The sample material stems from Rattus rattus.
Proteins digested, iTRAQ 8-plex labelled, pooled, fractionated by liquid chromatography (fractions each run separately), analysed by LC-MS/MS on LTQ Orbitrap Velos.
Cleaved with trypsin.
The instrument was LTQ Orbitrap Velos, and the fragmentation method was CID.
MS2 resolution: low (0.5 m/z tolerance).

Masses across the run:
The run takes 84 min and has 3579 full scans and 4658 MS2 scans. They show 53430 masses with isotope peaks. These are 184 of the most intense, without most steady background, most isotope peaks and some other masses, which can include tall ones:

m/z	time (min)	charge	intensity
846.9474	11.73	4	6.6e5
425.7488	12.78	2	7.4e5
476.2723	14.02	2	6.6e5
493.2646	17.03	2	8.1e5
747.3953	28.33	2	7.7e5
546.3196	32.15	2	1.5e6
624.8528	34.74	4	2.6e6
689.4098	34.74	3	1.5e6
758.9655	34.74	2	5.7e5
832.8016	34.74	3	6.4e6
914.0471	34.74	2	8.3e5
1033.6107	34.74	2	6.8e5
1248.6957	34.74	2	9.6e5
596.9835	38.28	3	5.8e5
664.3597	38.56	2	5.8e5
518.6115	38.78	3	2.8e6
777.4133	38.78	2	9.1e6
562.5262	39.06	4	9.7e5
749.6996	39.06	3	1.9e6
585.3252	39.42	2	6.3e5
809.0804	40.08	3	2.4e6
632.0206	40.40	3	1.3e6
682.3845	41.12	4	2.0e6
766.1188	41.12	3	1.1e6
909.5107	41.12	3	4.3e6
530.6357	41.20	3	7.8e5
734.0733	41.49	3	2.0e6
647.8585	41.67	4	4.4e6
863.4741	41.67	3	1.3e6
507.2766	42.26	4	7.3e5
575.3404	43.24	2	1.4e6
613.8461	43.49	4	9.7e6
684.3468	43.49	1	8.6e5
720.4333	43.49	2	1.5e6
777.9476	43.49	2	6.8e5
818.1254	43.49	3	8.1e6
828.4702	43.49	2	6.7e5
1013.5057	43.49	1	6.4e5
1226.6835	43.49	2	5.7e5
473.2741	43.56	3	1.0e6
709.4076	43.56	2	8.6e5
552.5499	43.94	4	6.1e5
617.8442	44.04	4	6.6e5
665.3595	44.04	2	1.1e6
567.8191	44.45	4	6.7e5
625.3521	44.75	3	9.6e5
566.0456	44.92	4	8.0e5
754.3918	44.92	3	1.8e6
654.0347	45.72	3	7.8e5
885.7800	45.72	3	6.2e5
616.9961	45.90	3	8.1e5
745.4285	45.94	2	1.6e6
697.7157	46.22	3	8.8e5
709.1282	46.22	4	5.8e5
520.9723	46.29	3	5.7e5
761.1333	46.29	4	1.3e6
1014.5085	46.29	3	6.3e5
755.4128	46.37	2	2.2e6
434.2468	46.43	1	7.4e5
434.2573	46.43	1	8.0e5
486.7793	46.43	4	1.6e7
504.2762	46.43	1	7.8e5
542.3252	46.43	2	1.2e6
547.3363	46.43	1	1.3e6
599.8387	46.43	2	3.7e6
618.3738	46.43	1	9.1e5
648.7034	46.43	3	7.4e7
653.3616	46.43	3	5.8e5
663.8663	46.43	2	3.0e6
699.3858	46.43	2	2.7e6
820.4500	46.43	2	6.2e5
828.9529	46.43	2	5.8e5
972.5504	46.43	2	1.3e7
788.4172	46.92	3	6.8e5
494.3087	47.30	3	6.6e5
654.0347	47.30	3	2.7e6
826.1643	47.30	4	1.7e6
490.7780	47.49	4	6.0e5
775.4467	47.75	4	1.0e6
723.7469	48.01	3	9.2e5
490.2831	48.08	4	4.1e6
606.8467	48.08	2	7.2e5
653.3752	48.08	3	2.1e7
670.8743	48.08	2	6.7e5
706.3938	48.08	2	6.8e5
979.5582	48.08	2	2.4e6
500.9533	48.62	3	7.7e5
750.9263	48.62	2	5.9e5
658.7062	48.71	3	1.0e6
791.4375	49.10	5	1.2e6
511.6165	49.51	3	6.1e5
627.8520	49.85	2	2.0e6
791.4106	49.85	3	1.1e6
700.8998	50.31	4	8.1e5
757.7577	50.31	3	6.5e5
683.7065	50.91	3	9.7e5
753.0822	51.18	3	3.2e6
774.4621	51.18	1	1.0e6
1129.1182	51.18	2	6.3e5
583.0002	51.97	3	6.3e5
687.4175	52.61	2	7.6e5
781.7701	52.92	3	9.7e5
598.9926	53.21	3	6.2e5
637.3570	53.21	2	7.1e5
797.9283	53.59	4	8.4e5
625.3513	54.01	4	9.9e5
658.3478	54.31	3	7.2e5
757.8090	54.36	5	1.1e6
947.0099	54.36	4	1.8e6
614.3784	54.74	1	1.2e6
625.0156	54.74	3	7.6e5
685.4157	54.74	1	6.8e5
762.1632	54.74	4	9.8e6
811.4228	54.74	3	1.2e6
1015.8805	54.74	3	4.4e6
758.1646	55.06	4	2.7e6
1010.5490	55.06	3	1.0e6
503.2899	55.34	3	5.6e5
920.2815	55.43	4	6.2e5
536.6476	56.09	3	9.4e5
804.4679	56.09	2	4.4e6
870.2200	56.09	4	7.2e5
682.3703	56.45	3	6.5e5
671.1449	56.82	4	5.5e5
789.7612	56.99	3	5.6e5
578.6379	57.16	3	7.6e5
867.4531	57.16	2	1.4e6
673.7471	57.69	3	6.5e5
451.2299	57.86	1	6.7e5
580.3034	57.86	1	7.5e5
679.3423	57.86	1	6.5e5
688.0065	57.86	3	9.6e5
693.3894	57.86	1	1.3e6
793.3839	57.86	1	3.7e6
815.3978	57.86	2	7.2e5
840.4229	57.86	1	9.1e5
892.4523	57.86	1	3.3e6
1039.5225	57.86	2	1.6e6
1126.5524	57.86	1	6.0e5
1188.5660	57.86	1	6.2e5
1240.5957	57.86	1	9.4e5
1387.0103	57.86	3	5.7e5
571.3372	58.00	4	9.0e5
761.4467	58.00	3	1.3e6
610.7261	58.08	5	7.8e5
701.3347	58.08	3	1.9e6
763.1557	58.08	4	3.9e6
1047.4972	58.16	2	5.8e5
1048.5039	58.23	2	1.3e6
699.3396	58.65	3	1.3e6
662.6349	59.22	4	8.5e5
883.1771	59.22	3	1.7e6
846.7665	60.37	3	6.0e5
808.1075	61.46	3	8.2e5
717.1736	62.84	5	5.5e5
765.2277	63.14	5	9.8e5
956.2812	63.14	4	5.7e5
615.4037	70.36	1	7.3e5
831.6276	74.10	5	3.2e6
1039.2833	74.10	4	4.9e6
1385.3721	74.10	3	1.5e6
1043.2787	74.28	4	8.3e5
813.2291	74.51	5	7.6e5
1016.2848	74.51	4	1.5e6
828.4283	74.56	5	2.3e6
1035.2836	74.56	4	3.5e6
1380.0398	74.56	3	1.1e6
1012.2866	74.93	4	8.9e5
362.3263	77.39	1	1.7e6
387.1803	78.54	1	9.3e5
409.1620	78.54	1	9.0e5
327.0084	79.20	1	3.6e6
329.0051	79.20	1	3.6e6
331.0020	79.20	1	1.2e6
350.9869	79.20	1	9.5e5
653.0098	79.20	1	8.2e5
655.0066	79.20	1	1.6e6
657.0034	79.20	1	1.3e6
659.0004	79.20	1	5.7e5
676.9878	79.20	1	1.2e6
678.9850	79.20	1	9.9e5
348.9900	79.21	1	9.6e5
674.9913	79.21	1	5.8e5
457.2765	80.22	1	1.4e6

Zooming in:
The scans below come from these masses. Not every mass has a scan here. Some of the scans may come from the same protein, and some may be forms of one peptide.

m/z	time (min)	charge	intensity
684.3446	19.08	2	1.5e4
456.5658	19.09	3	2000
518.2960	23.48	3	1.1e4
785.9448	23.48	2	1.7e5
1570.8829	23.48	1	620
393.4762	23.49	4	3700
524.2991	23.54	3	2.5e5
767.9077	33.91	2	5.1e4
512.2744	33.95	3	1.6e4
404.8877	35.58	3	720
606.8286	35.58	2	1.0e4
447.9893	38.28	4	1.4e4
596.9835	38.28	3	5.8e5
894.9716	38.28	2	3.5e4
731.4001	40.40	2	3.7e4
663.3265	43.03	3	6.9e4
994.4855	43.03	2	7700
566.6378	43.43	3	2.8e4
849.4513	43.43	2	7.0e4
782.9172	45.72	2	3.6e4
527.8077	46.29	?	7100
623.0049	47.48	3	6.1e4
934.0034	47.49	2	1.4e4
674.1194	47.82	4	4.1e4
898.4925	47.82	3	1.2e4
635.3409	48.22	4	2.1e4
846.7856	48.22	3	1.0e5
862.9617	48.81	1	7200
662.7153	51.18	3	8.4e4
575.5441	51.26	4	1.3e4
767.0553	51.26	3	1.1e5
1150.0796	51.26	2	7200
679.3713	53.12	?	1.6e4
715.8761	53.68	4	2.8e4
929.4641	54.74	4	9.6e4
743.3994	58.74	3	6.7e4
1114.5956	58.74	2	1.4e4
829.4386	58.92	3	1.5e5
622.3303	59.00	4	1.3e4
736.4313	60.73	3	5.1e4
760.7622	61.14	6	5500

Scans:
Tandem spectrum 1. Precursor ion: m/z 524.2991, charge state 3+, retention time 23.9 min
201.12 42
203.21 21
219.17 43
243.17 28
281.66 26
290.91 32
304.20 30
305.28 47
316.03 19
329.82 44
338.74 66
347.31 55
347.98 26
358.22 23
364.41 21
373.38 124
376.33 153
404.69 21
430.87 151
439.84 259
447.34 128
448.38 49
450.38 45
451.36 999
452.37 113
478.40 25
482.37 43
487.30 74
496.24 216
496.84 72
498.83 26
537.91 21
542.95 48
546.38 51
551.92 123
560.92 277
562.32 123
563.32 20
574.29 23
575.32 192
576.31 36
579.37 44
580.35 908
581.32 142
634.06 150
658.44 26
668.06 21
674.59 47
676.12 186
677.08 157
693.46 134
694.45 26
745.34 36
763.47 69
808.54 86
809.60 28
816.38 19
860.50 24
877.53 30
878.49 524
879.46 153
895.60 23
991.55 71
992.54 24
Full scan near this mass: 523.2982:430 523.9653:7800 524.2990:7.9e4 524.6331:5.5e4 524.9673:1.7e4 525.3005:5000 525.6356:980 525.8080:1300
Fragment matches: {"338.74": "b4++", "347.31": "y3++", "373.38": "b5-H2O++", "376.33": "b1", "404.69": "y4++", "430.87": "b6-H2O++", "447.34": "b2", "451.36": "y1", "452.37": "y1 isotope", "496.24": "b7++", "498.83": "y6++", "551.92": "b8-H2O++", "560.92": "b8++", "562.32": "y2-H2O or y7++", "575.32": "b3", "576.31": "b3 isotope", "580.35": "y2", "581.32": "y2 isotope", "658.44": "b4-H2O", "693.46": "y3", "694.45": "y3 isotope", "763.47": "b5", "808.54": "y4", "809.60": "y4 isotope", "860.50": "b6-H2O", "877.53": "y5-H2O", "878.49": "b6", "879.46": "b6 isotope", "895.60": "y5", "991.55": "b7", "992.54": "b7 isotope"}
Putative IDs: {"(+304.21)-AAQTSDLEK(+304.21)": 0.99}
Protein: Transaldolase (Taldo1, Q9EQS0, Rattus norvegicus)

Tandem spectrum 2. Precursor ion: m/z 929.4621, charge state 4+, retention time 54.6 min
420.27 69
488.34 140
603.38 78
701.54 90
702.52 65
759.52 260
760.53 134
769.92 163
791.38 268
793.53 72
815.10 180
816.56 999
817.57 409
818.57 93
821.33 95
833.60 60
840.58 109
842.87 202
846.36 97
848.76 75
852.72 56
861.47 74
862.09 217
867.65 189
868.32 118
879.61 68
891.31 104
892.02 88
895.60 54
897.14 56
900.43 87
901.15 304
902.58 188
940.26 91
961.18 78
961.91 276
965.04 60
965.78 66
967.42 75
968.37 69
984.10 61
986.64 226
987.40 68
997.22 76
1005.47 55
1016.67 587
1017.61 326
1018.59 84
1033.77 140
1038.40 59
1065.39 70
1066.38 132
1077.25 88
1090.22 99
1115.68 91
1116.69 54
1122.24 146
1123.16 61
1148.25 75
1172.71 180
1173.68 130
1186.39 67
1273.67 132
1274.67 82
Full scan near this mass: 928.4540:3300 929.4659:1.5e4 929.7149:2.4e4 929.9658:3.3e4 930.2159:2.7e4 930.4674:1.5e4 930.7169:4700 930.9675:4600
Fragment matches: {"420.27": "b1", "488.34": "y4", "603.38": "y5", "759.52": "y7", "760.53": "y7 isotope", "791.38": "b17+++", "793.53": "y16++", "815.10": "b18+++", "816.56": "y8", "817.57": "y8 isotope", "862.09": "y17++", "867.65": "b20+++", "997.22": "b14++", "1016.67": "y10", "1017.61": "y10 isotope", "1115.68": "y11", "1116.69": "y11 isotope", "1122.24": "b16++", "1172.71": "y12", "1173.68": "y12 isotope", "1186.39": "b17++"}
Putative IDs: {"(+304.21)-DM(+15.99)SISNTTM(+15.99)DEFRQHLQATGVSLGGVDLTVR": 0.99}
Protein: Cullin-3 (Cul3, B5DF89, Rattus norvegicus)

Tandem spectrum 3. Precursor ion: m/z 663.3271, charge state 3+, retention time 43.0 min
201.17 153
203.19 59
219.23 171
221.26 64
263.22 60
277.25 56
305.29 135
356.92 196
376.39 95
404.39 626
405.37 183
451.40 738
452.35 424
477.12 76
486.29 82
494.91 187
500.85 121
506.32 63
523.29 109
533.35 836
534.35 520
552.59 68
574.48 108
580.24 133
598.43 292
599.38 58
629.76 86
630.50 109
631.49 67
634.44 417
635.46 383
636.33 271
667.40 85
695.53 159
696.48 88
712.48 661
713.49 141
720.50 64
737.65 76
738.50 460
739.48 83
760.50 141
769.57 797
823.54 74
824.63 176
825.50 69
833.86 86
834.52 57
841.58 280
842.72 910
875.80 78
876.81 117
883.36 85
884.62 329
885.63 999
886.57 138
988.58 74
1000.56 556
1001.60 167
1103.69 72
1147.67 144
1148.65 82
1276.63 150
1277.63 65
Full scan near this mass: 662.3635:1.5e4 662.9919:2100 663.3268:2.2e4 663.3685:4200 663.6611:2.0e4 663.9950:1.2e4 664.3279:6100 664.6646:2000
Fragment matches: {"356.92": "y3++", "451.40": "y1", "494.91": "y5++", "500.85": "b7++", "506.32": "b2-NH3", "523.29": "b2", "574.48": "b8++", "598.43": "y2", "599.38": "y2 isotope", "667.40": "b4", "712.48": "y3", "713.49": "y3 isotope", "720.50": "b5-H2O", "738.50": "b5", "739.48": "b5 isotope", "769.57": "b11++", "823.54": "y4-H2O", "841.58": "y4", "885.63": "b6", "886.57": "b6 isotope", "988.58": "y5", "1000.56": "b7", "1001.60": "b7 isotope", "1103.69": "y6", "1147.67": "b8", "1148.65": "b8 isotope", "1276.63": "b9", "1277.63": "b9 isotope"}
Putative IDs: {"(+304.21)-M(+15.99)AGSAFDFENM(+15.99)K(+304.21)": 0.99}
Protein: Rab GDP dissociation inhibitor alpha (Gdi1, P50398, Rattus norvegicus)

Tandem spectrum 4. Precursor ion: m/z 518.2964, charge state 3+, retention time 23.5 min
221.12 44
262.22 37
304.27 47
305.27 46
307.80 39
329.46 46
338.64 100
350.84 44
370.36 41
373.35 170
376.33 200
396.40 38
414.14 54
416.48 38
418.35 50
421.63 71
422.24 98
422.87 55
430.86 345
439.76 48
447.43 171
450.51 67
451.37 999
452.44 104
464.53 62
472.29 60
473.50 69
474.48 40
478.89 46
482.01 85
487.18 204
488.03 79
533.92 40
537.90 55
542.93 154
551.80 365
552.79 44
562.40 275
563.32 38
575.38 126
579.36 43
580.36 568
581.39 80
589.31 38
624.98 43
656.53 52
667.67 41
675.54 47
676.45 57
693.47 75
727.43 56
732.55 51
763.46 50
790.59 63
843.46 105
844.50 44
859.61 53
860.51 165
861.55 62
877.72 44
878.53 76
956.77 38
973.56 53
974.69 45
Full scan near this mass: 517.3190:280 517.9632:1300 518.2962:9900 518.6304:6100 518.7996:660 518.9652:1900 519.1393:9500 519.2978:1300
Fragment matches: {"338.64": "b4++", "373.35": "b5++", "376.33": "b1", "430.86": "b6++", "447.43": "b2", "451.37": "y1", "452.44": "y1 isotope", "487.18": "b7++", "542.93": "b8-H2O++", "551.80": "b8++", "562.40": "y2-H2O", "563.32": "y2-H2O isotope", "575.38": "b3", "580.36": "y2", "581.39": "y2 isotope", "693.47": "y3", "727.43": "b5-H2O", "843.46": "b6-NH3", "844.50": "b6-NH3 isotope", "860.51": "b6", "861.55": "b6 isotope", "973.56": "b7"}
Putative IDs: {"(+304.21)-AAQTS(-18.01)DLEK(+304.21)": 0.50, "(+304.21)-AAQTSD(-18.01)LEK(+304.21)": 0.40}
The fragments leave the site open.
Protein: Transaldolase (Taldo1, Q9EQS0, Rattus norvegicus)

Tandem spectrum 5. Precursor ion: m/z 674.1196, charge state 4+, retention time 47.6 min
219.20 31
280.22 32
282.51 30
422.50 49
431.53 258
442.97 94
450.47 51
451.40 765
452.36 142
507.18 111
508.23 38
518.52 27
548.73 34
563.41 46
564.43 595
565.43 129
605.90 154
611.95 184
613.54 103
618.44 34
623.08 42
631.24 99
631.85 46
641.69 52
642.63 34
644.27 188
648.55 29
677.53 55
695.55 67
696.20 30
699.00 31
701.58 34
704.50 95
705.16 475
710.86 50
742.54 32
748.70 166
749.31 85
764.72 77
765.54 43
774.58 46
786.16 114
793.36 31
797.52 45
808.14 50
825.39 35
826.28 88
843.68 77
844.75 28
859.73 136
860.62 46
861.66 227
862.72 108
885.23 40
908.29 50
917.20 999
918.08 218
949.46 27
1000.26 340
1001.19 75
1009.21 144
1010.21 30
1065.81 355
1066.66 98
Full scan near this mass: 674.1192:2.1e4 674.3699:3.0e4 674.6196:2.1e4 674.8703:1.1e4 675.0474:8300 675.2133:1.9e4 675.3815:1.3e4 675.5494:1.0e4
Fragment matches: {"431.53": "y5++", "442.97": "b2++", "451.40": "y1", "564.43": "y2", "565.43": "y2 isotope", "613.54": "b5++", "677.53": "y3", "764.72": "y4", "765.54": "y4 isotope", "786.16": "b8++", "843.68": "y5-H2O", "844.75": "y5-H2O isotope", "859.73": "b9++", "861.66": "y5", "862.72": "y5 isotope", "917.20": "b10++", "1000.26": "b12-H2O++", "1009.21": "b12++", "1065.81": "b13++"}
Putative IDs: {"(+304.21)-M(+15.99)K(+304.21)PDETPM(+15.99)FDPSLLK(+304.21)": 0.99}
Protein: Glucosamine 6-phosphate N-acetyltransferase (Gnpnat1, A0A8I6AKF3, Rattus norvegicus)

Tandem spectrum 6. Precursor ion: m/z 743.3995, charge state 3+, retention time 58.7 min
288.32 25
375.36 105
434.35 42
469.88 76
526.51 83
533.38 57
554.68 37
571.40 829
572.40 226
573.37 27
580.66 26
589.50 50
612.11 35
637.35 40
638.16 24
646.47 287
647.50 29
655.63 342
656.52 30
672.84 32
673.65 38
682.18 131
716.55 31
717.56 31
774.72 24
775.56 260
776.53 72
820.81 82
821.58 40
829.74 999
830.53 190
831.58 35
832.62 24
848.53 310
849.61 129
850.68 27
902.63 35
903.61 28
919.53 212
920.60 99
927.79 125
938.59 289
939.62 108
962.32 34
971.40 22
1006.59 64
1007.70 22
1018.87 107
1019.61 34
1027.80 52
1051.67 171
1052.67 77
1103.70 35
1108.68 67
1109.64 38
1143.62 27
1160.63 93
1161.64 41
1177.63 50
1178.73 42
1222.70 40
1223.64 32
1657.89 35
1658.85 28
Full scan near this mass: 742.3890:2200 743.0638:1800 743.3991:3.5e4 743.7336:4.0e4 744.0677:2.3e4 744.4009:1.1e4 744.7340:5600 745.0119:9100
Fragment matches: {"288.32": "y2", "375.36": "y3", "434.35": "b1", "526.51": "b6++", "533.38": "b2", "571.40": "y5", "572.40": "y5 isotope", "589.50": "y11++", "612.11": "b8++", "646.47": "b3", "647.50": "b3 isotope", "655.63": "b9++", "682.18": "b10-H2O++", "716.55": "y6-H2O", "775.56": "b4", "776.53": "b4 isotope", "820.81": "b12-H2O++", "829.74": "b12++", "848.53": "y7", "849.61": "y7 isotope", "919.53": "y8", "927.79": "b14++", "938.59": "b5", "939.62": "b5 isotope", "1006.59": "y9", "1007.70": "y9 isotope", "1018.87": "b16-H2O++", "1027.80": "b16++", "1051.67": "b6", "1052.67": "b6 isotope", "1108.68": "b7", "1109.64": "b7 isotope", "1160.63": "y11-NH3", "1161.64": "y11-NH3 isotope", "1177.63": "y11", "1178.73": "y11 isotope", "1222.70": "b8", "1223.64": "b8 isotope", "1657.89": "b12", "1658.85": "b12 isotope"}
Putative IDs: {"(+304.21)-EVLEYLGNSANYPVSIR": 0.99}
Protein: Trafficking protein particle complex subunit (rCG_58353, A6J3Y5, Rattus norvegicus)

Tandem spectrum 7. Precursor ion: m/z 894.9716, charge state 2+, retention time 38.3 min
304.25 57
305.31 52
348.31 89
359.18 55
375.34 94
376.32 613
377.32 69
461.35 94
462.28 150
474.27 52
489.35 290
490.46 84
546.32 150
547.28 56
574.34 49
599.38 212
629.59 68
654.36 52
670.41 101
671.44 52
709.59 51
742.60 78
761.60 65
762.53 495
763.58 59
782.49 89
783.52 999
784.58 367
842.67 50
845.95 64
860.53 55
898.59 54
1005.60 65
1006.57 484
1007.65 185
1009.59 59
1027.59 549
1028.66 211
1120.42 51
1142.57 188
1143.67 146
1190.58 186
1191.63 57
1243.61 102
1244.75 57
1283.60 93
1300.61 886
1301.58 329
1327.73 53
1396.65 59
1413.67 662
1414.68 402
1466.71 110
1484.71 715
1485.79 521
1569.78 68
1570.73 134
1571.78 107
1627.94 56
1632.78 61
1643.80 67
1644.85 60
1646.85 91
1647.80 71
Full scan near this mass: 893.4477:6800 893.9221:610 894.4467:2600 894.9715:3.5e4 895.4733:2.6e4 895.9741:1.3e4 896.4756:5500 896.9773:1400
Fragment matches: {"348.31": "a1", "375.34": "y3", "376.32": "b1", "377.32": "b1 isotope", "461.35": "a2", "462.28": "y4", "489.35": "b2", "490.46": "b2 isotope", "546.32": "b3", "547.28": "b3 isotope", "599.38": "y5", "629.59": "b4-H2O", "670.41": "y6", "671.44": "y6 isotope", "762.53": "b5", "763.58": "b5 isotope", "783.52": "y7", "784.58": "y7 isotope", "898.59": "y8", "1006.57": "b7", "1007.65": "b7 isotope", "1009.59": "y9-H2O", "1027.59": "y9", "1028.66": "y9 isotope", "1142.57": "y10", "1143.67": "y10 isotope", "1190.58": "b9", "1191.63": "b9 isotope", "1243.61": "y11", "1244.75": "y11 isotope", "1283.60": "y12-NH3", "1300.61": "y12", "1301.58": "y12 isotope", "1327.73": "b10", "1413.67": "y13"}
Putative IDs: {"(+304.21)-AIGTDEDLAHSSIR": 0.99}
Protein: Cysteine desulfurase (Nfs1, Q99P39, Rattus norvegicus)

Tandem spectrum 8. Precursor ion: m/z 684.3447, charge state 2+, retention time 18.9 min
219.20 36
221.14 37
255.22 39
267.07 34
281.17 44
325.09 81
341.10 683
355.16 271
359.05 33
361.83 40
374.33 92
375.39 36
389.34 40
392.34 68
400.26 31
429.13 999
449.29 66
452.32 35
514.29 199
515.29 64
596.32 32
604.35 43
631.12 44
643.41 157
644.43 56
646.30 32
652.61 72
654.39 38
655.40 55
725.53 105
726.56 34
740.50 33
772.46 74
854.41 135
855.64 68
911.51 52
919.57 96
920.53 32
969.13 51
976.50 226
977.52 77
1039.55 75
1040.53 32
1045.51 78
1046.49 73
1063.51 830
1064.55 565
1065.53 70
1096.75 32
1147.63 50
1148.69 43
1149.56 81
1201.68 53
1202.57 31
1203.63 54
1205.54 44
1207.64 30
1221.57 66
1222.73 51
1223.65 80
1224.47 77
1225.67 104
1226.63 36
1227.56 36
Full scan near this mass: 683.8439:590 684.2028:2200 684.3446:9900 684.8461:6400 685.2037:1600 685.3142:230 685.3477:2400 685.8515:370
Fragment matches: {"255.22": "y2-NH3", "392.34": "b1", "400.26": "y4", "449.29": "b2", "514.29": "y6", "515.29": "y6 isotope", "596.32": "b3", "643.41": "y7", "644.43": "y7 isotope", "725.53": "b4", "726.56": "b4 isotope", "772.46": "y8", "854.41": "b5", "911.51": "b6", "919.57": "y9", "920.53": "y9 isotope", "976.50": "y10", "977.52": "y10 isotope", "1039.55": "b8", "1040.53": "b8 isotope", "1096.75": "b9"}
Putative IDs: {"(+304.21)-SGFEEGGAGPR": 0.90}
Protein: GRB10 interacting GYF protein 1 (Gigyf1, A0ABK0LD97, Rattus norvegicus)

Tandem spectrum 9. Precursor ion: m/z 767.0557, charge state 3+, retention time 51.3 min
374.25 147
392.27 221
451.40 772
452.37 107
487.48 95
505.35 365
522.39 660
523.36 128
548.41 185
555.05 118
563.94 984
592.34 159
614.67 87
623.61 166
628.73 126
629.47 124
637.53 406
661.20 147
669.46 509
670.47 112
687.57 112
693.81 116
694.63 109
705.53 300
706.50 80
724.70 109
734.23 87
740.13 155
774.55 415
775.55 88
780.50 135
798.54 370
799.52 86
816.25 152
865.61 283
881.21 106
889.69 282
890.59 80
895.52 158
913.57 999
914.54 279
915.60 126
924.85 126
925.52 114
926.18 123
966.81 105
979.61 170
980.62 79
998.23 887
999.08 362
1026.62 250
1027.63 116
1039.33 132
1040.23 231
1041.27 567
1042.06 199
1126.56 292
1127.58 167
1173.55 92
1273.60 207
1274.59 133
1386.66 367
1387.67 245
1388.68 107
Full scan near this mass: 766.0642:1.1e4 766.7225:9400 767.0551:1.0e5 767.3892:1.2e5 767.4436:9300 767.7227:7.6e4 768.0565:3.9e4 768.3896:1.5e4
Fragment matches: {"392.27": "b1", "451.40": "y1", "452.37": "y1 isotope", "487.48": "b2-H2O", "505.35": "b2", "522.39": "y2", "523.36": "y2 isotope", "555.05": "b7-H2O++", "563.94": "b7++", "592.34": "b3", "637.53": "b8++", "661.20": "y8++", "669.46": "y3", "670.47": "y3 isotope", "687.57": "b4-H2O", "705.53": "b4", "706.50": "b4 isotope", "780.50": "y4-H2O", "798.54": "y4", "799.52": "y4 isotope", "816.25": "b11++", "865.61": "b5", "895.52": "y5-H2O", "913.57": "y5", "914.54": "y5 isotope", "979.61": "b6", "980.62": "b6 isotope", "1026.62": "y6", "1027.63": "y6 isotope", "1126.56": "b7", "1127.58": "b7 isotope", "1173.55": "y7", "1273.60": "b8", "1274.59": "b8 isotope", "1386.66": "b9", "1387.67": "b9 isotope"}
Putative IDs: {"(+304.21)-SLSLC(+57.02)NM(+15.99)FLDEM(+15.99)AK(+304.21)": 0.99}
Protein: Nck-associated protein 1 (Nckap1, P55161, Rattus norvegicus)

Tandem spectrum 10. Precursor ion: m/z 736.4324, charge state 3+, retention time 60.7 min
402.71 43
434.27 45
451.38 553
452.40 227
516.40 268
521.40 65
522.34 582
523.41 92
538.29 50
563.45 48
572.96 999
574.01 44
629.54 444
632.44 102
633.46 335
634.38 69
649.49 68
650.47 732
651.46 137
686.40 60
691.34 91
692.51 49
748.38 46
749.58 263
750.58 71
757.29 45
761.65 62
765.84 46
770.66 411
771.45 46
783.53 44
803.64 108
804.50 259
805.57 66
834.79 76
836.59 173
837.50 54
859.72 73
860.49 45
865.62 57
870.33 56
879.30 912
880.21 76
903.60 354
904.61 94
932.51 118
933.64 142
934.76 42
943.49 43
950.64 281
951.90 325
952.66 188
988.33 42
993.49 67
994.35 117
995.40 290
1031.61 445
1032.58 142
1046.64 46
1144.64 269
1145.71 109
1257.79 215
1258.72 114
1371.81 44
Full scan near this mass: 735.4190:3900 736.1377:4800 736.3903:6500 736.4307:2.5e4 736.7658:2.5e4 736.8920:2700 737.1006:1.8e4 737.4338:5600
Fragment matches: {"434.27": "b1", "451.38": "y1", "452.40": "y1 isotope", "516.40": "b6++", "522.34": "y2", "523.41": "y2 isotope", "563.45": "b2", "572.96": "b7++", "629.54": "b8++", "632.44": "y3-H2O", "633.46": "y3-NH3", "634.38": "y3-NH3 isotope", "650.47": "y3", "651.46": "y3 isotope", "686.40": "b9++", "691.34": "b3", "692.51": "b3 isotope", "749.58": "y4", "750.58": "y4 isotope", "770.66": "b11-H2O++", "804.50": "b4", "805.57": "b4 isotope", "836.59": "y5", "837.50": "y5 isotope", "879.30": "b13++", "903.60": "b5", "904.61": "b5 isotope", "932.51": "y6-H2O", "933.64": "y6-NH3", "934.76": "y6-NH3 isotope", "950.64": "y6", "1031.61": "b6", "1032.58": "b6 isotope", "1046.64": "y7-NH3", "1144.64": "b7", "1145.71": "b7 isotope", "1257.79": "b8", "1258.72": "b8 isotope", "1371.81": "b9"}
Putative IDs: {"(+304.21)-EEQIVQLLNSVQAK(+304.21)": 0.99}
Protein: ATP-dependent DNA/RNA helicase DHX36 (Dhx36, D4A2Z8, Rattus norvegicus)

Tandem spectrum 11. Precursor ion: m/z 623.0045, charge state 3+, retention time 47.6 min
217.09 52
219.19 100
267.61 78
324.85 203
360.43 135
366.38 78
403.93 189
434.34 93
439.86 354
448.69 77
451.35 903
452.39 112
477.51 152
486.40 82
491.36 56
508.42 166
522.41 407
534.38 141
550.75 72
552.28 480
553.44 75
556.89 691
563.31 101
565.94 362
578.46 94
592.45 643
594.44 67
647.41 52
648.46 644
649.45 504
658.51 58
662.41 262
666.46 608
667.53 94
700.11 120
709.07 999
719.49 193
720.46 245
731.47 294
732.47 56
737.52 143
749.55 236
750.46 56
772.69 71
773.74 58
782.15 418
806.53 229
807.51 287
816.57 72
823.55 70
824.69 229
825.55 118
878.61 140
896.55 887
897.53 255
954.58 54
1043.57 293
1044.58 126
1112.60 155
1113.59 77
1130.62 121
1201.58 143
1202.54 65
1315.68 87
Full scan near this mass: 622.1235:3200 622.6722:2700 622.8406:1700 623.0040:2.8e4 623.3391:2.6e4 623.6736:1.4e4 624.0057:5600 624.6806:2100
Fragment matches: {"403.93": "y5-H2O++", "434.34": "b1", "439.86": "b5-H2O++", "448.69": "b5++", "451.35": "y1", "452.39": "y1 isotope", "477.51": "y6-H2O++", "486.40": "y6++", "522.41": "b6++", "534.38": "y2-H2O", "550.75": "y7-H2O++", "552.28": "y2", "553.44": "y2 isotope", "556.89": "b7-H2O++", "563.31": "b2", "565.94": "b7++", "592.45": "b8-H2O++", "594.44": "y8-H2O++", "648.46": "y3-H2O", "658.51": "b9++", "662.41": "b3", "666.46": "y3", "667.53": "y3 isotope", "700.11": "b10-H2O++", "709.07": "b10++", "719.49": "y4-H2O", "720.46": "y4-NH3", "731.47": "b4-H2O", "732.47": "b4-H2O isotope", "737.52": "y4", "749.55": "b4", "750.46": "b4 isotope", "806.53": "y5-H2O", "807.51": "y5-NH3", "896.55": "b5", "897.53": "b5 isotope", "954.58": "y6-NH3", "1043.57": "b6", "1044.58": "b6 isotope", "1112.60": "b7-H2O", "1113.59": "b7-H2O isotope", "1130.62": "b7", "1201.58": "b8", "1202.54": "b8 isotope", "1315.68": "b9"}
Putative IDs: {"(+304.21)-EEVSFFSANTK(+304.21)": 0.99}
Protein: Phosphoinositide phospholipase C (Plcl2, F1M324, Rattus norvegicus)

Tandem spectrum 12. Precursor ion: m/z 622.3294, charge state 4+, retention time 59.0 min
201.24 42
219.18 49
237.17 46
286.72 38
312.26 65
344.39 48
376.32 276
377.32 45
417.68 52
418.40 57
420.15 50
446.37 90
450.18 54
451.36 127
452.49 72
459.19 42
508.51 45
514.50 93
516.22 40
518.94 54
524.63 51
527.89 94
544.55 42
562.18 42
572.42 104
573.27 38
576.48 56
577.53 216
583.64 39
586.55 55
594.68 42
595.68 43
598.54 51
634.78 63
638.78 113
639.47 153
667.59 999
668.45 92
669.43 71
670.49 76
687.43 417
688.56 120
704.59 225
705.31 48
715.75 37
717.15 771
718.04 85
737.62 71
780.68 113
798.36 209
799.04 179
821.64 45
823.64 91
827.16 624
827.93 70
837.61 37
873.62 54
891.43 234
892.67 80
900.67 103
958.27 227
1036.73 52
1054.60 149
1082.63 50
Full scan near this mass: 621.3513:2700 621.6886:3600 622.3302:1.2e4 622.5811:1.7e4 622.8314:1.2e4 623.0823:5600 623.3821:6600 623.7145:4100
Fragment matches: {"376.32": "b1", "377.32": "b1 isotope", "446.37": "b6++", "527.89": "b7++", "572.42": "b3", "573.27": "b3 isotope", "577.53": "b8++", "638.78": "y10++", "667.59": "y11++", "687.43": "b4", "688.56": "b4 isotope", "704.59": "y18+++", "717.15": "y12++", "798.36": "y13++", "827.16": "y14++", "891.43": "b6", "900.67": "y15++", "958.27": "y16++", "1054.60": "b7"}
Putative IDs: {"(+304.21)-APVDFGYVGIDSILEQM(+15.99)RR": 0.99}
Protein: Septin-9 (Septin9, Q9QZR6, Rattus norvegicus)

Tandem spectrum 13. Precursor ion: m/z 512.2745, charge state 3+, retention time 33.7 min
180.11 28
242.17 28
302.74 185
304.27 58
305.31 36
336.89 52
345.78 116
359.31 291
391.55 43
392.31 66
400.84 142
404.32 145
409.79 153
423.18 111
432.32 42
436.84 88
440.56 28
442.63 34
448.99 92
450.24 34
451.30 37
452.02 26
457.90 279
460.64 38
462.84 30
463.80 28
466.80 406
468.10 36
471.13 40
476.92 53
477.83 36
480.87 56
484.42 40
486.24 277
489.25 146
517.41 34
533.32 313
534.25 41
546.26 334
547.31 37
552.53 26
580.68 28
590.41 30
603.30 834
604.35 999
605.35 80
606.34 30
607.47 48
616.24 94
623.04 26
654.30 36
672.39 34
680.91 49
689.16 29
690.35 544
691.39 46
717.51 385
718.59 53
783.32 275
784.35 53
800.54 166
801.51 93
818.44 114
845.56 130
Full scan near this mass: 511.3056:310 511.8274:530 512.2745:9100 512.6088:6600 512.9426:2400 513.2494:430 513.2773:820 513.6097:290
Fragment matches: {"304.27": "y2", "345.78": "y7++", "359.31": "b4++", "400.84": "y8-H2O++", "404.32": "b1", "409.79": "y8++", "432.32": "y3", "457.90": "b6-H2O++ or y9-NH3++", "486.24": "b7-H2O++", "489.25": "y4", "533.32": "b2", "534.25": "b2 isotope", "546.26": "y5", "547.31": "y5 isotope", "603.30": "y6", "604.35": "b3", "605.35": "b3 isotope", "616.24": "b10++", "680.91": "b11++", "690.35": "y7", "691.39": "y7 isotope", "717.51": "b4", "718.59": "b4 isotope", "818.44": "y8", "845.56": "b5"}
Putative IDs: {"(+304.21)-VEALQSGGGQER": 0.99}
Protein: Cysteine desulfurase (Nfs1, Q99P39, Rattus norvegicus)

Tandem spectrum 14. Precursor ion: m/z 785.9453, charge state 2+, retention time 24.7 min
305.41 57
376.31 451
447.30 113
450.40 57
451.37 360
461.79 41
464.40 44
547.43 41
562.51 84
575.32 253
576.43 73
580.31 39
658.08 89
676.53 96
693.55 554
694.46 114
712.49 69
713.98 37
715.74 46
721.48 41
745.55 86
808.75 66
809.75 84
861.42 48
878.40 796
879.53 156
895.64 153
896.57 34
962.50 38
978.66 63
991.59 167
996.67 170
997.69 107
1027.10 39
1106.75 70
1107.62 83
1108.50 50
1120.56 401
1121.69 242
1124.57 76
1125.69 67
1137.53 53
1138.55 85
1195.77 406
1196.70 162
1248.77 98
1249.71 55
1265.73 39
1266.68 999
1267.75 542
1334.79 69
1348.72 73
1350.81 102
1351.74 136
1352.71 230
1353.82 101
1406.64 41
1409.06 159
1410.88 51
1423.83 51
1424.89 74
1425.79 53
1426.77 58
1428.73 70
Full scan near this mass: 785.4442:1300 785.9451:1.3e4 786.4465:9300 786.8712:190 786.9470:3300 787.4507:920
Same neutral mass as scan 1, at another charge. Recurring here: that scan's b2, b3, b6, b7, y1, y2, y3 and y5.
Fragment matches: {"376.31": "b1", "447.30": "b2", "451.37": "y1", "547.43": "a3", "575.32": "b3", "576.43": "b3 isotope", "580.31": "y2", "676.53": "b4", "693.55": "y3", "694.46": "y3 isotope", "745.55": "b5-H2O", "861.42": "b6-NH3", "878.40": "b6", "879.53": "b6 isotope", "895.64": "y5", "896.57": "y5 isotope", "978.66": "y6-H2O", "991.59": "b7", "996.67": "y6", "997.69": "y6 isotope", "1106.75": "y7-H2O", "1107.62": "y7-NH3", "1108.50": "y7-NH3 isotope", "1120.56": "b8", "1121.69": "b8 isotope", "1124.57": "y7", "1125.69": "y7 isotope", "1195.77": "y8", "1196.70": "y8 isotope"}
Putative IDs: {"(+304.21)-AAQTSDLEK(+304.21)": 0.99}
Protein: Transaldolase (Taldo1, Q9EQS0, Rattus norvegicus)

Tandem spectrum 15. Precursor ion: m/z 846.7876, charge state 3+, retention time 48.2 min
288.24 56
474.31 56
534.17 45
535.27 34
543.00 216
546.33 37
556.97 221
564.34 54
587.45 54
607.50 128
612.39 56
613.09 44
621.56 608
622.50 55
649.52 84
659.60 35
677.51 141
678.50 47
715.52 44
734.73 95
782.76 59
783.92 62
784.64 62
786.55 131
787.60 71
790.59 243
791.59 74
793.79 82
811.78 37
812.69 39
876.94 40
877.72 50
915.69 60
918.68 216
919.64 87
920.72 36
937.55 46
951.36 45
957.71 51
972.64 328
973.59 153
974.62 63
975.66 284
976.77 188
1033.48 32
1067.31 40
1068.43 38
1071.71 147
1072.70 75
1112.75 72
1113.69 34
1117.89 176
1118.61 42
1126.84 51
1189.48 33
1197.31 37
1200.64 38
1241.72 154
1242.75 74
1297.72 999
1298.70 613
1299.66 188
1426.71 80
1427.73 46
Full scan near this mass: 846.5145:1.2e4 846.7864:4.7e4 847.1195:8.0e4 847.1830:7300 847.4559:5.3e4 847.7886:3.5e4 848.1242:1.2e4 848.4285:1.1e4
Fragment matches: {"288.24": "y2", "474.31": "y4", "546.33": "b3-H2O", "556.97": "b8++", "564.34": "b3", "587.45": "y5", "621.56": "b9++ or y17+++", "649.52": "y12++ or a4", "677.51": "b4", "678.50": "b4 isotope", "715.52": "y6", "734.73": "b11++", "783.92": "b12++", "786.55": "y7", "787.60": "y7 isotope", "790.59": "b5", "791.59": "b5 isotope", "812.69": "b13++", "876.94": "b14++", "915.69": "y8", "918.68": "b6", "919.64": "b6 isotope", "957.71": "b7-H2O", "972.64": "y9", "973.59": "y9 isotope", "975.66": "b7", "1067.31": "y20++", "1071.71": "y10", "1072.70": "y10 isotope", "1112.75": "b8", "1113.69": "b8 isotope", "1200.64": "y11", "1241.72": "b9", "1242.75": "b9 isotope", "1297.72": "y12", "1298.70": "y12 isotope", "1426.71": "y13", "1427.73": "y13 isotope"}
Putative IDs: {"(+304.21)-TGTLIQGHEPEVGEAQLGELR": 0.99}
Protein: Zinc finger protein 516 (Zfp516, A0ABK0LHI7, Rattus norvegicus)

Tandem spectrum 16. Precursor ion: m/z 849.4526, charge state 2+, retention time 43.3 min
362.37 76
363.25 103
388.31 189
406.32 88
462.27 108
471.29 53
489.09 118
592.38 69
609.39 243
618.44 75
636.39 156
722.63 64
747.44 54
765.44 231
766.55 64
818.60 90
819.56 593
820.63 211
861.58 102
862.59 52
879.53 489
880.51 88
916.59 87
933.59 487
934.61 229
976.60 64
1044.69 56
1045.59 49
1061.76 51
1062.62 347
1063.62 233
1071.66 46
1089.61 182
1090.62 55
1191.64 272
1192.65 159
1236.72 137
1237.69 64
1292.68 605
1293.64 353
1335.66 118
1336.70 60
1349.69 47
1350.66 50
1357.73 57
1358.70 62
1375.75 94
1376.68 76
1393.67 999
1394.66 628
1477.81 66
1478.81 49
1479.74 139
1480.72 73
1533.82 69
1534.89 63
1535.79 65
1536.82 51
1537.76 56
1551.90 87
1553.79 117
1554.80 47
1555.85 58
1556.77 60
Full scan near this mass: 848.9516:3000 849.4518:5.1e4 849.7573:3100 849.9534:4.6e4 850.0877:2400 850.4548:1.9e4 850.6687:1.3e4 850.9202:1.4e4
Fragment matches: {"363.25": "y3", "406.32": "b1", "462.27": "y4", "592.38": "y5-NH3", "609.39": "y5", "618.44": "b3-H2O", "636.39": "b3", "747.44": "b4-H2O", "765.44": "b4", "766.55": "b4 isotope", "819.56": "y7", "820.63": "y7 isotope", "861.58": "b5-H2O", "879.53": "b5", "880.51": "b5 isotope", "916.59": "y8-NH3", "933.59": "y8", "934.61": "y8 isotope", "976.60": "b6", "1044.69": "y9-H2O", "1062.62": "y9", "1063.62": "y9 isotope", "1071.66": "b7-H2O", "1089.61": "b7", "1090.62": "b7 isotope", "1191.64": "y10", "1192.65": "y10 isotope", "1236.72": "b8", "1237.69": "b8 isotope", "1292.68": "y11", "1293.64": "y11 isotope", "1335.66": "b9", "1336.70": "b9 isotope"}
Putative IDs: {"(+304.21)-TTEENPIFVTSR": 0.99}
Protein: Serine/threonine-protein kinase TBK1 (Tbk1, D4A7D3, Rattus norvegicus)

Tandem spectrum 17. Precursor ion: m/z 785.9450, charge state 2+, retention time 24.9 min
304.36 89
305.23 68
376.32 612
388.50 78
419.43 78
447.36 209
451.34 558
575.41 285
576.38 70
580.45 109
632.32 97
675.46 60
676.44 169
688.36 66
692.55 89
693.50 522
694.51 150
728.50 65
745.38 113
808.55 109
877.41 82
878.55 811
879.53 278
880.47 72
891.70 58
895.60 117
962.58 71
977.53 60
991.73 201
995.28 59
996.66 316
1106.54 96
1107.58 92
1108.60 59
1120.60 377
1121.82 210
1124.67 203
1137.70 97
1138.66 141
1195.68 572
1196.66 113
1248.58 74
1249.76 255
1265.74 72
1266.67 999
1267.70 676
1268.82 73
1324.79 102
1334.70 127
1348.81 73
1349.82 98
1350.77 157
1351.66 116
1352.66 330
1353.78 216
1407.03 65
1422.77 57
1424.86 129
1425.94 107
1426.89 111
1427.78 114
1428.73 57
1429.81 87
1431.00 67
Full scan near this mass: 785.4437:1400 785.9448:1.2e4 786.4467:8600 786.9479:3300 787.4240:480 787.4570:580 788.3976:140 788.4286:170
Same neutral mass as scan 1, at another charge. The peaks in common include that scan's b3, b6, b7, y1, y2, y3, y4 and y5.
Fragment matches: {"376.32": "b1", "419.43": "a2", "447.36": "b2", "451.34": "y1", "575.41": "b3", "576.38": "b3 isotope", "580.45": "y2", "675.46": "y3-H2O", "676.44": "b4", "693.50": "y3", "694.51": "y3 isotope", "745.38": "b5-H2O", "808.55": "y4", "878.55": "b6", "879.53": "b6 isotope", "895.60": "y5", "991.73": "b7", "996.66": "y6", "1120.60": "b8", "1124.67": "y7", "1195.68": "y8", "1196.66": "y8 isotope"}
Putative IDs: {"(+304.21)-AAQTSDLEK(+304.21)": 0.99}
Protein: Transaldolase (Taldo1, Q9EQS0, Rattus norvegicus)

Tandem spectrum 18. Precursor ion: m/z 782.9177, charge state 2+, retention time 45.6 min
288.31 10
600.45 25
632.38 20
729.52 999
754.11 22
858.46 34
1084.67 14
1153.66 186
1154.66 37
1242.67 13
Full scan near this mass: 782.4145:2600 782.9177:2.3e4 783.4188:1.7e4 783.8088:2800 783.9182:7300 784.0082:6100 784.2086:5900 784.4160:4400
Fragment matches: no assignments
Putative IDs: no reliable match

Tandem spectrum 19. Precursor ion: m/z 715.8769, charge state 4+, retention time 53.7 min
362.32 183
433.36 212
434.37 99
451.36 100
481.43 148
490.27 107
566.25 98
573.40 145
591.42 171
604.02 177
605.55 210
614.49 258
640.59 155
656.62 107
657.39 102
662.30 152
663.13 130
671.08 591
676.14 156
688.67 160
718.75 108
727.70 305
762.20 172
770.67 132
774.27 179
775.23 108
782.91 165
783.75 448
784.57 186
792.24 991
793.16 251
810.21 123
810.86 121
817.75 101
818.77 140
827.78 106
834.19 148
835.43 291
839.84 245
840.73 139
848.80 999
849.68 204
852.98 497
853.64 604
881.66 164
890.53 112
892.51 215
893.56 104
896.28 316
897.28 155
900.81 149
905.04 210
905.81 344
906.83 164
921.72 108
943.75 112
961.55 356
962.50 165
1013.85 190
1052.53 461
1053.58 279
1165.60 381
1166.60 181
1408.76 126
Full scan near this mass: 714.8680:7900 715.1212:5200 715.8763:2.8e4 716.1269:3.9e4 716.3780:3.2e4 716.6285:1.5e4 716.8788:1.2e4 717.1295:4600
Fragment matches: {"362.32": "b1", "433.36": "b2", "490.27": "b3", "573.40": "y4", "591.42": "b4", "604.02": "y15+++", "614.49": "y10++", "671.08": "y11++", "727.70": "y12++", "792.24": "y13++", "817.75": "b13++", "835.43": "b6", "848.80": "y14++", "852.98": "b14++", "892.51": "b7", "893.56": "b7 isotope", "905.04": "y15++", "1013.85": "y17++", "1052.53": "b8", "1053.58": "b8 isotope", "1165.60": "b9", "1166.60": "b9 isotope"}
Putative IDs: {"(+304.21)-GAGTDEGC(+57.02)LIEILASRNPEEIRR": 0.99}
Protein: Annexin A4 (Anxa4, P55260, Rattus norvegicus)

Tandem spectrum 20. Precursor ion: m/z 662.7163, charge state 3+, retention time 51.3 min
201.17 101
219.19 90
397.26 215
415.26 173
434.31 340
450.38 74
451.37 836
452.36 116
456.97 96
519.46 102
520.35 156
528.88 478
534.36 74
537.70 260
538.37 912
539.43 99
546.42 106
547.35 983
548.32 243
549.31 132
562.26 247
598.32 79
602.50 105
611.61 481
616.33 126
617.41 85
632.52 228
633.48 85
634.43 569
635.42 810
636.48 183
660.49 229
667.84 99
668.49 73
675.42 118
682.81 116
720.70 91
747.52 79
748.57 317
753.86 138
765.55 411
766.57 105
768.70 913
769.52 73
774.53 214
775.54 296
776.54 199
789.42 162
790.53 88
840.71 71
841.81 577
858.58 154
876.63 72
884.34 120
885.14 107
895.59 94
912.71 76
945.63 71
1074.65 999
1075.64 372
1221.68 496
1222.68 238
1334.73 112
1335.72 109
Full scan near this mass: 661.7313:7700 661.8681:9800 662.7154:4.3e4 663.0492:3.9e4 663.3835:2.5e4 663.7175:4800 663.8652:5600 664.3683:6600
Fragment matches: {"434.31": "b1", "451.37": "y1", "452.36": "y1 isotope", "456.97": "y5++", "519.46": "a2", "520.35": "y2-H2O", "528.88": "b7-H2O++", "538.37": "y2", "539.43": "y2 isotope", "547.35": "b2", "548.32": "b2 isotope", "602.50": "b8-H2O++", "611.61": "b8++", "632.52": "a3", "634.43": "y3-H2O", "635.42": "y3-NH3", "636.48": "y3-NH3 isotope", "660.49": "b3", "667.84": "b9++", "720.70": "y10++", "747.52": "y4-H2O", "765.55": "y4", "766.57": "y4 isotope", "768.70": "b11++", "858.58": "b5", "895.59": "y5-NH3", "912.71": "y5", "945.63": "b6", "1074.65": "b7", "1075.64": "b7 isotope", "1221.68": "b8", "1222.68": "b8 isotope", "1334.73": "b9", "1335.72": "b9 isotope"}
Putative IDs: {"(+304.21)-EIIPTSEFINSK(+304.21)": 0.99}
Protein: E3 ubiquitin-protein ligase TRIP12 (Trip12, F1LP64, Rattus norvegicus)

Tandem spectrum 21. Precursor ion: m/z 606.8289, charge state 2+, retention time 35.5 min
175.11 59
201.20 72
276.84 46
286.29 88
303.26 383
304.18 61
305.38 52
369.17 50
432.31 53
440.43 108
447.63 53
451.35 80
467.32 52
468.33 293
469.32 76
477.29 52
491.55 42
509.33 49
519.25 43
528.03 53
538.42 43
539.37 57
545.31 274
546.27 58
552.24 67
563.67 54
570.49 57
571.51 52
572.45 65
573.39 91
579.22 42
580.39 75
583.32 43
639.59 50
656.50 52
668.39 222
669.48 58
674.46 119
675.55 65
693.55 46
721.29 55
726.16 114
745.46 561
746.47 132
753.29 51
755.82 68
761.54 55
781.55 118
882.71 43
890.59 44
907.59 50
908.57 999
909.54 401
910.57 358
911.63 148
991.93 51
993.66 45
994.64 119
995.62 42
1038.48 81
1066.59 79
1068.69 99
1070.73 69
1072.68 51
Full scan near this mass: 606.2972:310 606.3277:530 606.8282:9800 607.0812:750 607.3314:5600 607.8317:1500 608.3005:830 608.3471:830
Fragment matches: {"175.11": "y1", "286.29": "y2-NH3", "303.26": "y2", "432.31": "y3", "440.43": "a1", "468.33": "b1", "469.32": "b1 isotope", "539.37": "b2", "545.31": "y4", "546.27": "y4 isotope", "656.50": "y5-H2O", "668.39": "b3", "669.48": "b3 isotope", "674.46": "y5", "675.55": "y5 isotope", "745.46": "y6", "746.47": "y6 isotope", "781.55": "b4", "1038.48": "b6"}
Putative IDs: {"(+304.21)-YAELEQR": 0.99}
Protein: Xylulose kinase (Xylb, Q3MIF4, Rattus norvegicus)

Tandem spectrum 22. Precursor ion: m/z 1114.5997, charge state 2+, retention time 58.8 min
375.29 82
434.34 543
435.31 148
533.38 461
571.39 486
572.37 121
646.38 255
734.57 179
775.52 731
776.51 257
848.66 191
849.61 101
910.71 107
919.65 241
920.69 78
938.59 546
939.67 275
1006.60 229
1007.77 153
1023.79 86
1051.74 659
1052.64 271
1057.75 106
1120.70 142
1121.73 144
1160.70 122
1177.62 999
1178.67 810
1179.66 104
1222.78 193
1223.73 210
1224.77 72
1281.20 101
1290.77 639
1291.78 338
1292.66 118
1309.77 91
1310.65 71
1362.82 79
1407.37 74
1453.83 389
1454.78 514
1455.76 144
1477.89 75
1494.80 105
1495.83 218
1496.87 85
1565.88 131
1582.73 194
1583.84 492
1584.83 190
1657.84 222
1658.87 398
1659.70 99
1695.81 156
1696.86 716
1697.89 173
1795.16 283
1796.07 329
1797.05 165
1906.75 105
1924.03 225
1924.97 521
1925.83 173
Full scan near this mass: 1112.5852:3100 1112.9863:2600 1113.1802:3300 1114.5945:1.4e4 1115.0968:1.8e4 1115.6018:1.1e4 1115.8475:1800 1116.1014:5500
Same neutral mass as scan 6, in a different charge state and at about the same time. The peaks in common include scan 6's b6, b8, b12, y3, y5, y8, y9 and y11.
Fragment matches: {"375.29": "y3", "434.34": "b1", "435.31": "b1 isotope", "533.38": "b2", "571.39": "y5", "572.37": "y5 isotope", "646.38": "b3", "734.57": "y6", "775.52": "b4", "776.51": "b4 isotope", "848.66": "y7 or y15++", "919.65": "y8", "938.59": "b5", "939.67": "b5 isotope", "1006.60": "y9", "1007.77": "y9 isotope", "1051.74": "b6", "1052.64": "b6 isotope", "1120.70": "y10", "1160.70": "y11-NH3", "1177.62": "y11", "1178.67": "y11 isotope", "1222.78": "b8", "1290.77": "y12", "1291.78": "y12 isotope", "1309.77": "b9", "1310.65": "b9 isotope", "1362.82": "b10-H2O", "1453.83": "y13", "1477.89": "b11-NH3", "1494.80": "b11", "1565.88": "y14-NH3", "1582.73": "y14", "1657.84": "b12", "1695.81": "y15", "1795.16": "y16", "1796.07": "y16 isotope", "1924.03": "b15-NH3"}
Putative IDs: {"(+304.21)-EVLEYLGNSANYPVSIR": 0.99}
Protein: Trafficking protein particle complex subunit (rCG_58353, A6J3Y5, Rattus norvegicus)

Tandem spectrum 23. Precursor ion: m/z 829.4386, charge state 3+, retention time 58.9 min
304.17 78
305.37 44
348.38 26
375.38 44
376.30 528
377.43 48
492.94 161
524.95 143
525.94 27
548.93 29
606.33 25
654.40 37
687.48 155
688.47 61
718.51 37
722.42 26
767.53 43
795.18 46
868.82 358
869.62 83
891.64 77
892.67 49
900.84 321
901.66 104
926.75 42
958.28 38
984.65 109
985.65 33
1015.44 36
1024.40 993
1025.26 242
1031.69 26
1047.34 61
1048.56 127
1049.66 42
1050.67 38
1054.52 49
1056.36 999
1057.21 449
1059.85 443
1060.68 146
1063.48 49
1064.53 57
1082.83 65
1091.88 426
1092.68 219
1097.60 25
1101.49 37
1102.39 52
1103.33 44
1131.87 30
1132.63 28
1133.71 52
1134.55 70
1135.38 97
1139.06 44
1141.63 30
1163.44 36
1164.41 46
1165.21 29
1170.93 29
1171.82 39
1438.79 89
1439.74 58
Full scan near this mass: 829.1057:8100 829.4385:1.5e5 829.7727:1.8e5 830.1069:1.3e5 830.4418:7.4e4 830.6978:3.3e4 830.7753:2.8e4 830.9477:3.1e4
The same neutral mass as scan 12, in a different charge state and at about the same time. Shared peaks include that scan's b1, b4, b7 and y15++.
Fragment matches: {"348.38": "a1", "376.30": "b1", "377.43": "b1 isotope", "524.95": "y8++", "606.33": "y4", "687.48": "b4", "688.47": "b4 isotope", "900.84": "y15++", "1048.56": "y8", "1049.66": "y8 isotope", "1054.52": "b7", "1056.36": "y18++", "1438.79": "b11", "1439.74": "b11 isotope"}
Putative IDs: {"(+304.21)-APVDFGYVGIDSILEQM(+15.99)RR": 0.90}
Protein: Septin-9 (Septin9, Q9QZR6, Rattus norvegicus)

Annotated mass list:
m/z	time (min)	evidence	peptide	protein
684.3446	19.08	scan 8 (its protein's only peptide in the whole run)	(+304.21)-SGFEEGGAGPR	Gigyf1 (rests on one peptide)
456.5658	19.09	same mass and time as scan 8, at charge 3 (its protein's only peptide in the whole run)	(+304.21)-SGFEEGGAGPR	Gigyf1 (rests on one peptide)
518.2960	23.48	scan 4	(+304.21)-AAQTS(-18.01)DLEK(+304.21) (site uncertain)	Taldo1
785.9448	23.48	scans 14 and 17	(+304.21)-AAQTSDLEK(+304.21)	Taldo1
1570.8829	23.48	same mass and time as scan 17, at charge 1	(+304.21)-AAQTSDLEK(+304.21)	Taldo1
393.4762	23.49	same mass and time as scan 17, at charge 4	(+304.21)-AAQTSDLEK(+304.21)	Taldo1
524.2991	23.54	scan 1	(+304.21)-AAQTSDLEK(+304.21)	Taldo1
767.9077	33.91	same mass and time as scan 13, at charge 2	(+304.21)-VEALQSGGGQER	Nfs1
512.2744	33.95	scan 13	(+304.21)-VEALQSGGGQER	Nfs1
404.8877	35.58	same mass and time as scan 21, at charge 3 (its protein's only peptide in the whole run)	(+304.21)-YAELEQR	Xylb (rests on one peptide)
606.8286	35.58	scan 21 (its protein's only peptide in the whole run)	(+304.21)-YAELEQR	Xylb (rests on one peptide)
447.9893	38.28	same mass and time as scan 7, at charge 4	(+304.21)-AIGTDEDLAHSSIR	Nfs1
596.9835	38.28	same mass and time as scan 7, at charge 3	(+304.21)-AIGTDEDLAHSSIR	Nfs1
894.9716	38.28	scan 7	(+304.21)-AIGTDEDLAHSSIR	Nfs1
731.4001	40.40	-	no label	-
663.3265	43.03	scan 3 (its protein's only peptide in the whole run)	(+304.21)-M(+15.99)AGSAFDFENM(+15.99)K(+304.21)	Gdi1 (rests on one peptide)
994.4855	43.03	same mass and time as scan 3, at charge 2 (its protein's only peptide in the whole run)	(+304.21)-M(+15.99)AGSAFDFENM(+15.99)K(+304.21)	Gdi1 (rests on one peptide)
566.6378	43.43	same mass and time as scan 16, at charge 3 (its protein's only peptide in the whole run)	(+304.21)-TTEENPIFVTSR	Tbk1 (rests on one peptide)
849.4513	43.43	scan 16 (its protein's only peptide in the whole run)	(+304.21)-TTEENPIFVTSR	Tbk1 (rests on one peptide)
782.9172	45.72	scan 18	no label	-
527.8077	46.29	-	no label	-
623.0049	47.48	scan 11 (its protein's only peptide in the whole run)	(+304.21)-EEVSFFSANTK(+304.21)	Plcl2 (rests on one peptide)
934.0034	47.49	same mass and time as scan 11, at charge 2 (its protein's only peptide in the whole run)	(+304.21)-EEVSFFSANTK(+304.21)	Plcl2 (rests on one peptide)
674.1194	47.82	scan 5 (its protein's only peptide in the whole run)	(+304.21)-M(+15.99)K(+304.21)PDETPM(+15.99)FDPSLLK(+304.21)	Gnpnat1 (rests on one peptide)
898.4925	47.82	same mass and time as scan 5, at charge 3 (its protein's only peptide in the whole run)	(+304.21)-M(+15.99)K(+304.21)PDETPM(+15.99)FDPSLLK(+304.21)	Gnpnat1 (rests on one peptide)
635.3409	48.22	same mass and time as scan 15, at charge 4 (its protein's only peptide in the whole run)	(+304.21)-TGTLIQGHEPEVGEAQLGELR	Zfp516 (rests on one peptide)
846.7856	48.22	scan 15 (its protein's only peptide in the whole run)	(+304.21)-TGTLIQGHEPEVGEAQLGELR	Zfp516 (rests on one peptide)
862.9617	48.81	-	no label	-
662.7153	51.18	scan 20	(+304.21)-EIIPTSEFINSK(+304.21)	Trip12
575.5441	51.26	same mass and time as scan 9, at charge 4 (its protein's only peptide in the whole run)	(+304.21)-SLSLC(+57.02)NM(+15.99)FLDEM(+15.99)AK(+304.21)	Nckap1 (rests on one peptide)
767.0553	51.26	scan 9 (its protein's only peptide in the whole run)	(+304.21)-SLSLC(+57.02)NM(+15.99)FLDEM(+15.99)AK(+304.21)	Nckap1 (rests on one peptide)
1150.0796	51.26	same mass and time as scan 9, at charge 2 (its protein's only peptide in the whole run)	(+304.21)-SLSLC(+57.02)NM(+15.99)FLDEM(+15.99)AK(+304.21)	Nckap1 (rests on one peptide)
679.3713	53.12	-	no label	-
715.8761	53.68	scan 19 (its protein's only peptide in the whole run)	(+304.21)-GAGTDEGC(+57.02)LIEILASRNPEEIRR	Anxa4 (rests on one peptide)
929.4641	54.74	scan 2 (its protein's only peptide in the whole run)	(+304.21)-DM(+15.99)SISNTTM(+15.99)DEFRQHLQATGVSLGGVDLTVR	Cul3 (rests on one peptide)
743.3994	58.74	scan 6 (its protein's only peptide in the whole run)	(+304.21)-EVLEYLGNSANYPVSIR	Trafficking protein particle complex subunit (A6J3Y5) (rests on one peptide)
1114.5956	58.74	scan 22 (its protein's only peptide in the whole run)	(+304.21)-EVLEYLGNSANYPVSIR	Trafficking protein particle complex subunit (A6J3Y5) (rests on one peptide)
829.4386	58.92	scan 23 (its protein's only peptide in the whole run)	(+304.21)-APVDFGYVGIDSILEQM(+15.99)RR	Septin9 (rests on one peptide)
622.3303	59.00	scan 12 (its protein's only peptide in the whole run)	(+304.21)-APVDFGYVGIDSILEQM(+15.99)RR	Septin9 (rests on one peptide)
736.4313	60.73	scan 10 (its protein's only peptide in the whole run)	(+304.21)-EEQIVQLLNSVQAK(+304.21)	Dhx36 (rests on one peptide)
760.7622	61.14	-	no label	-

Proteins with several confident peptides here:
- Scans 7 and 13: 2 peptides of Cysteine desulfurase (Nfs1, Q99P39, Rattus norvegicus). These scans cover residues 272-283 and 388-401 of its 451 residues.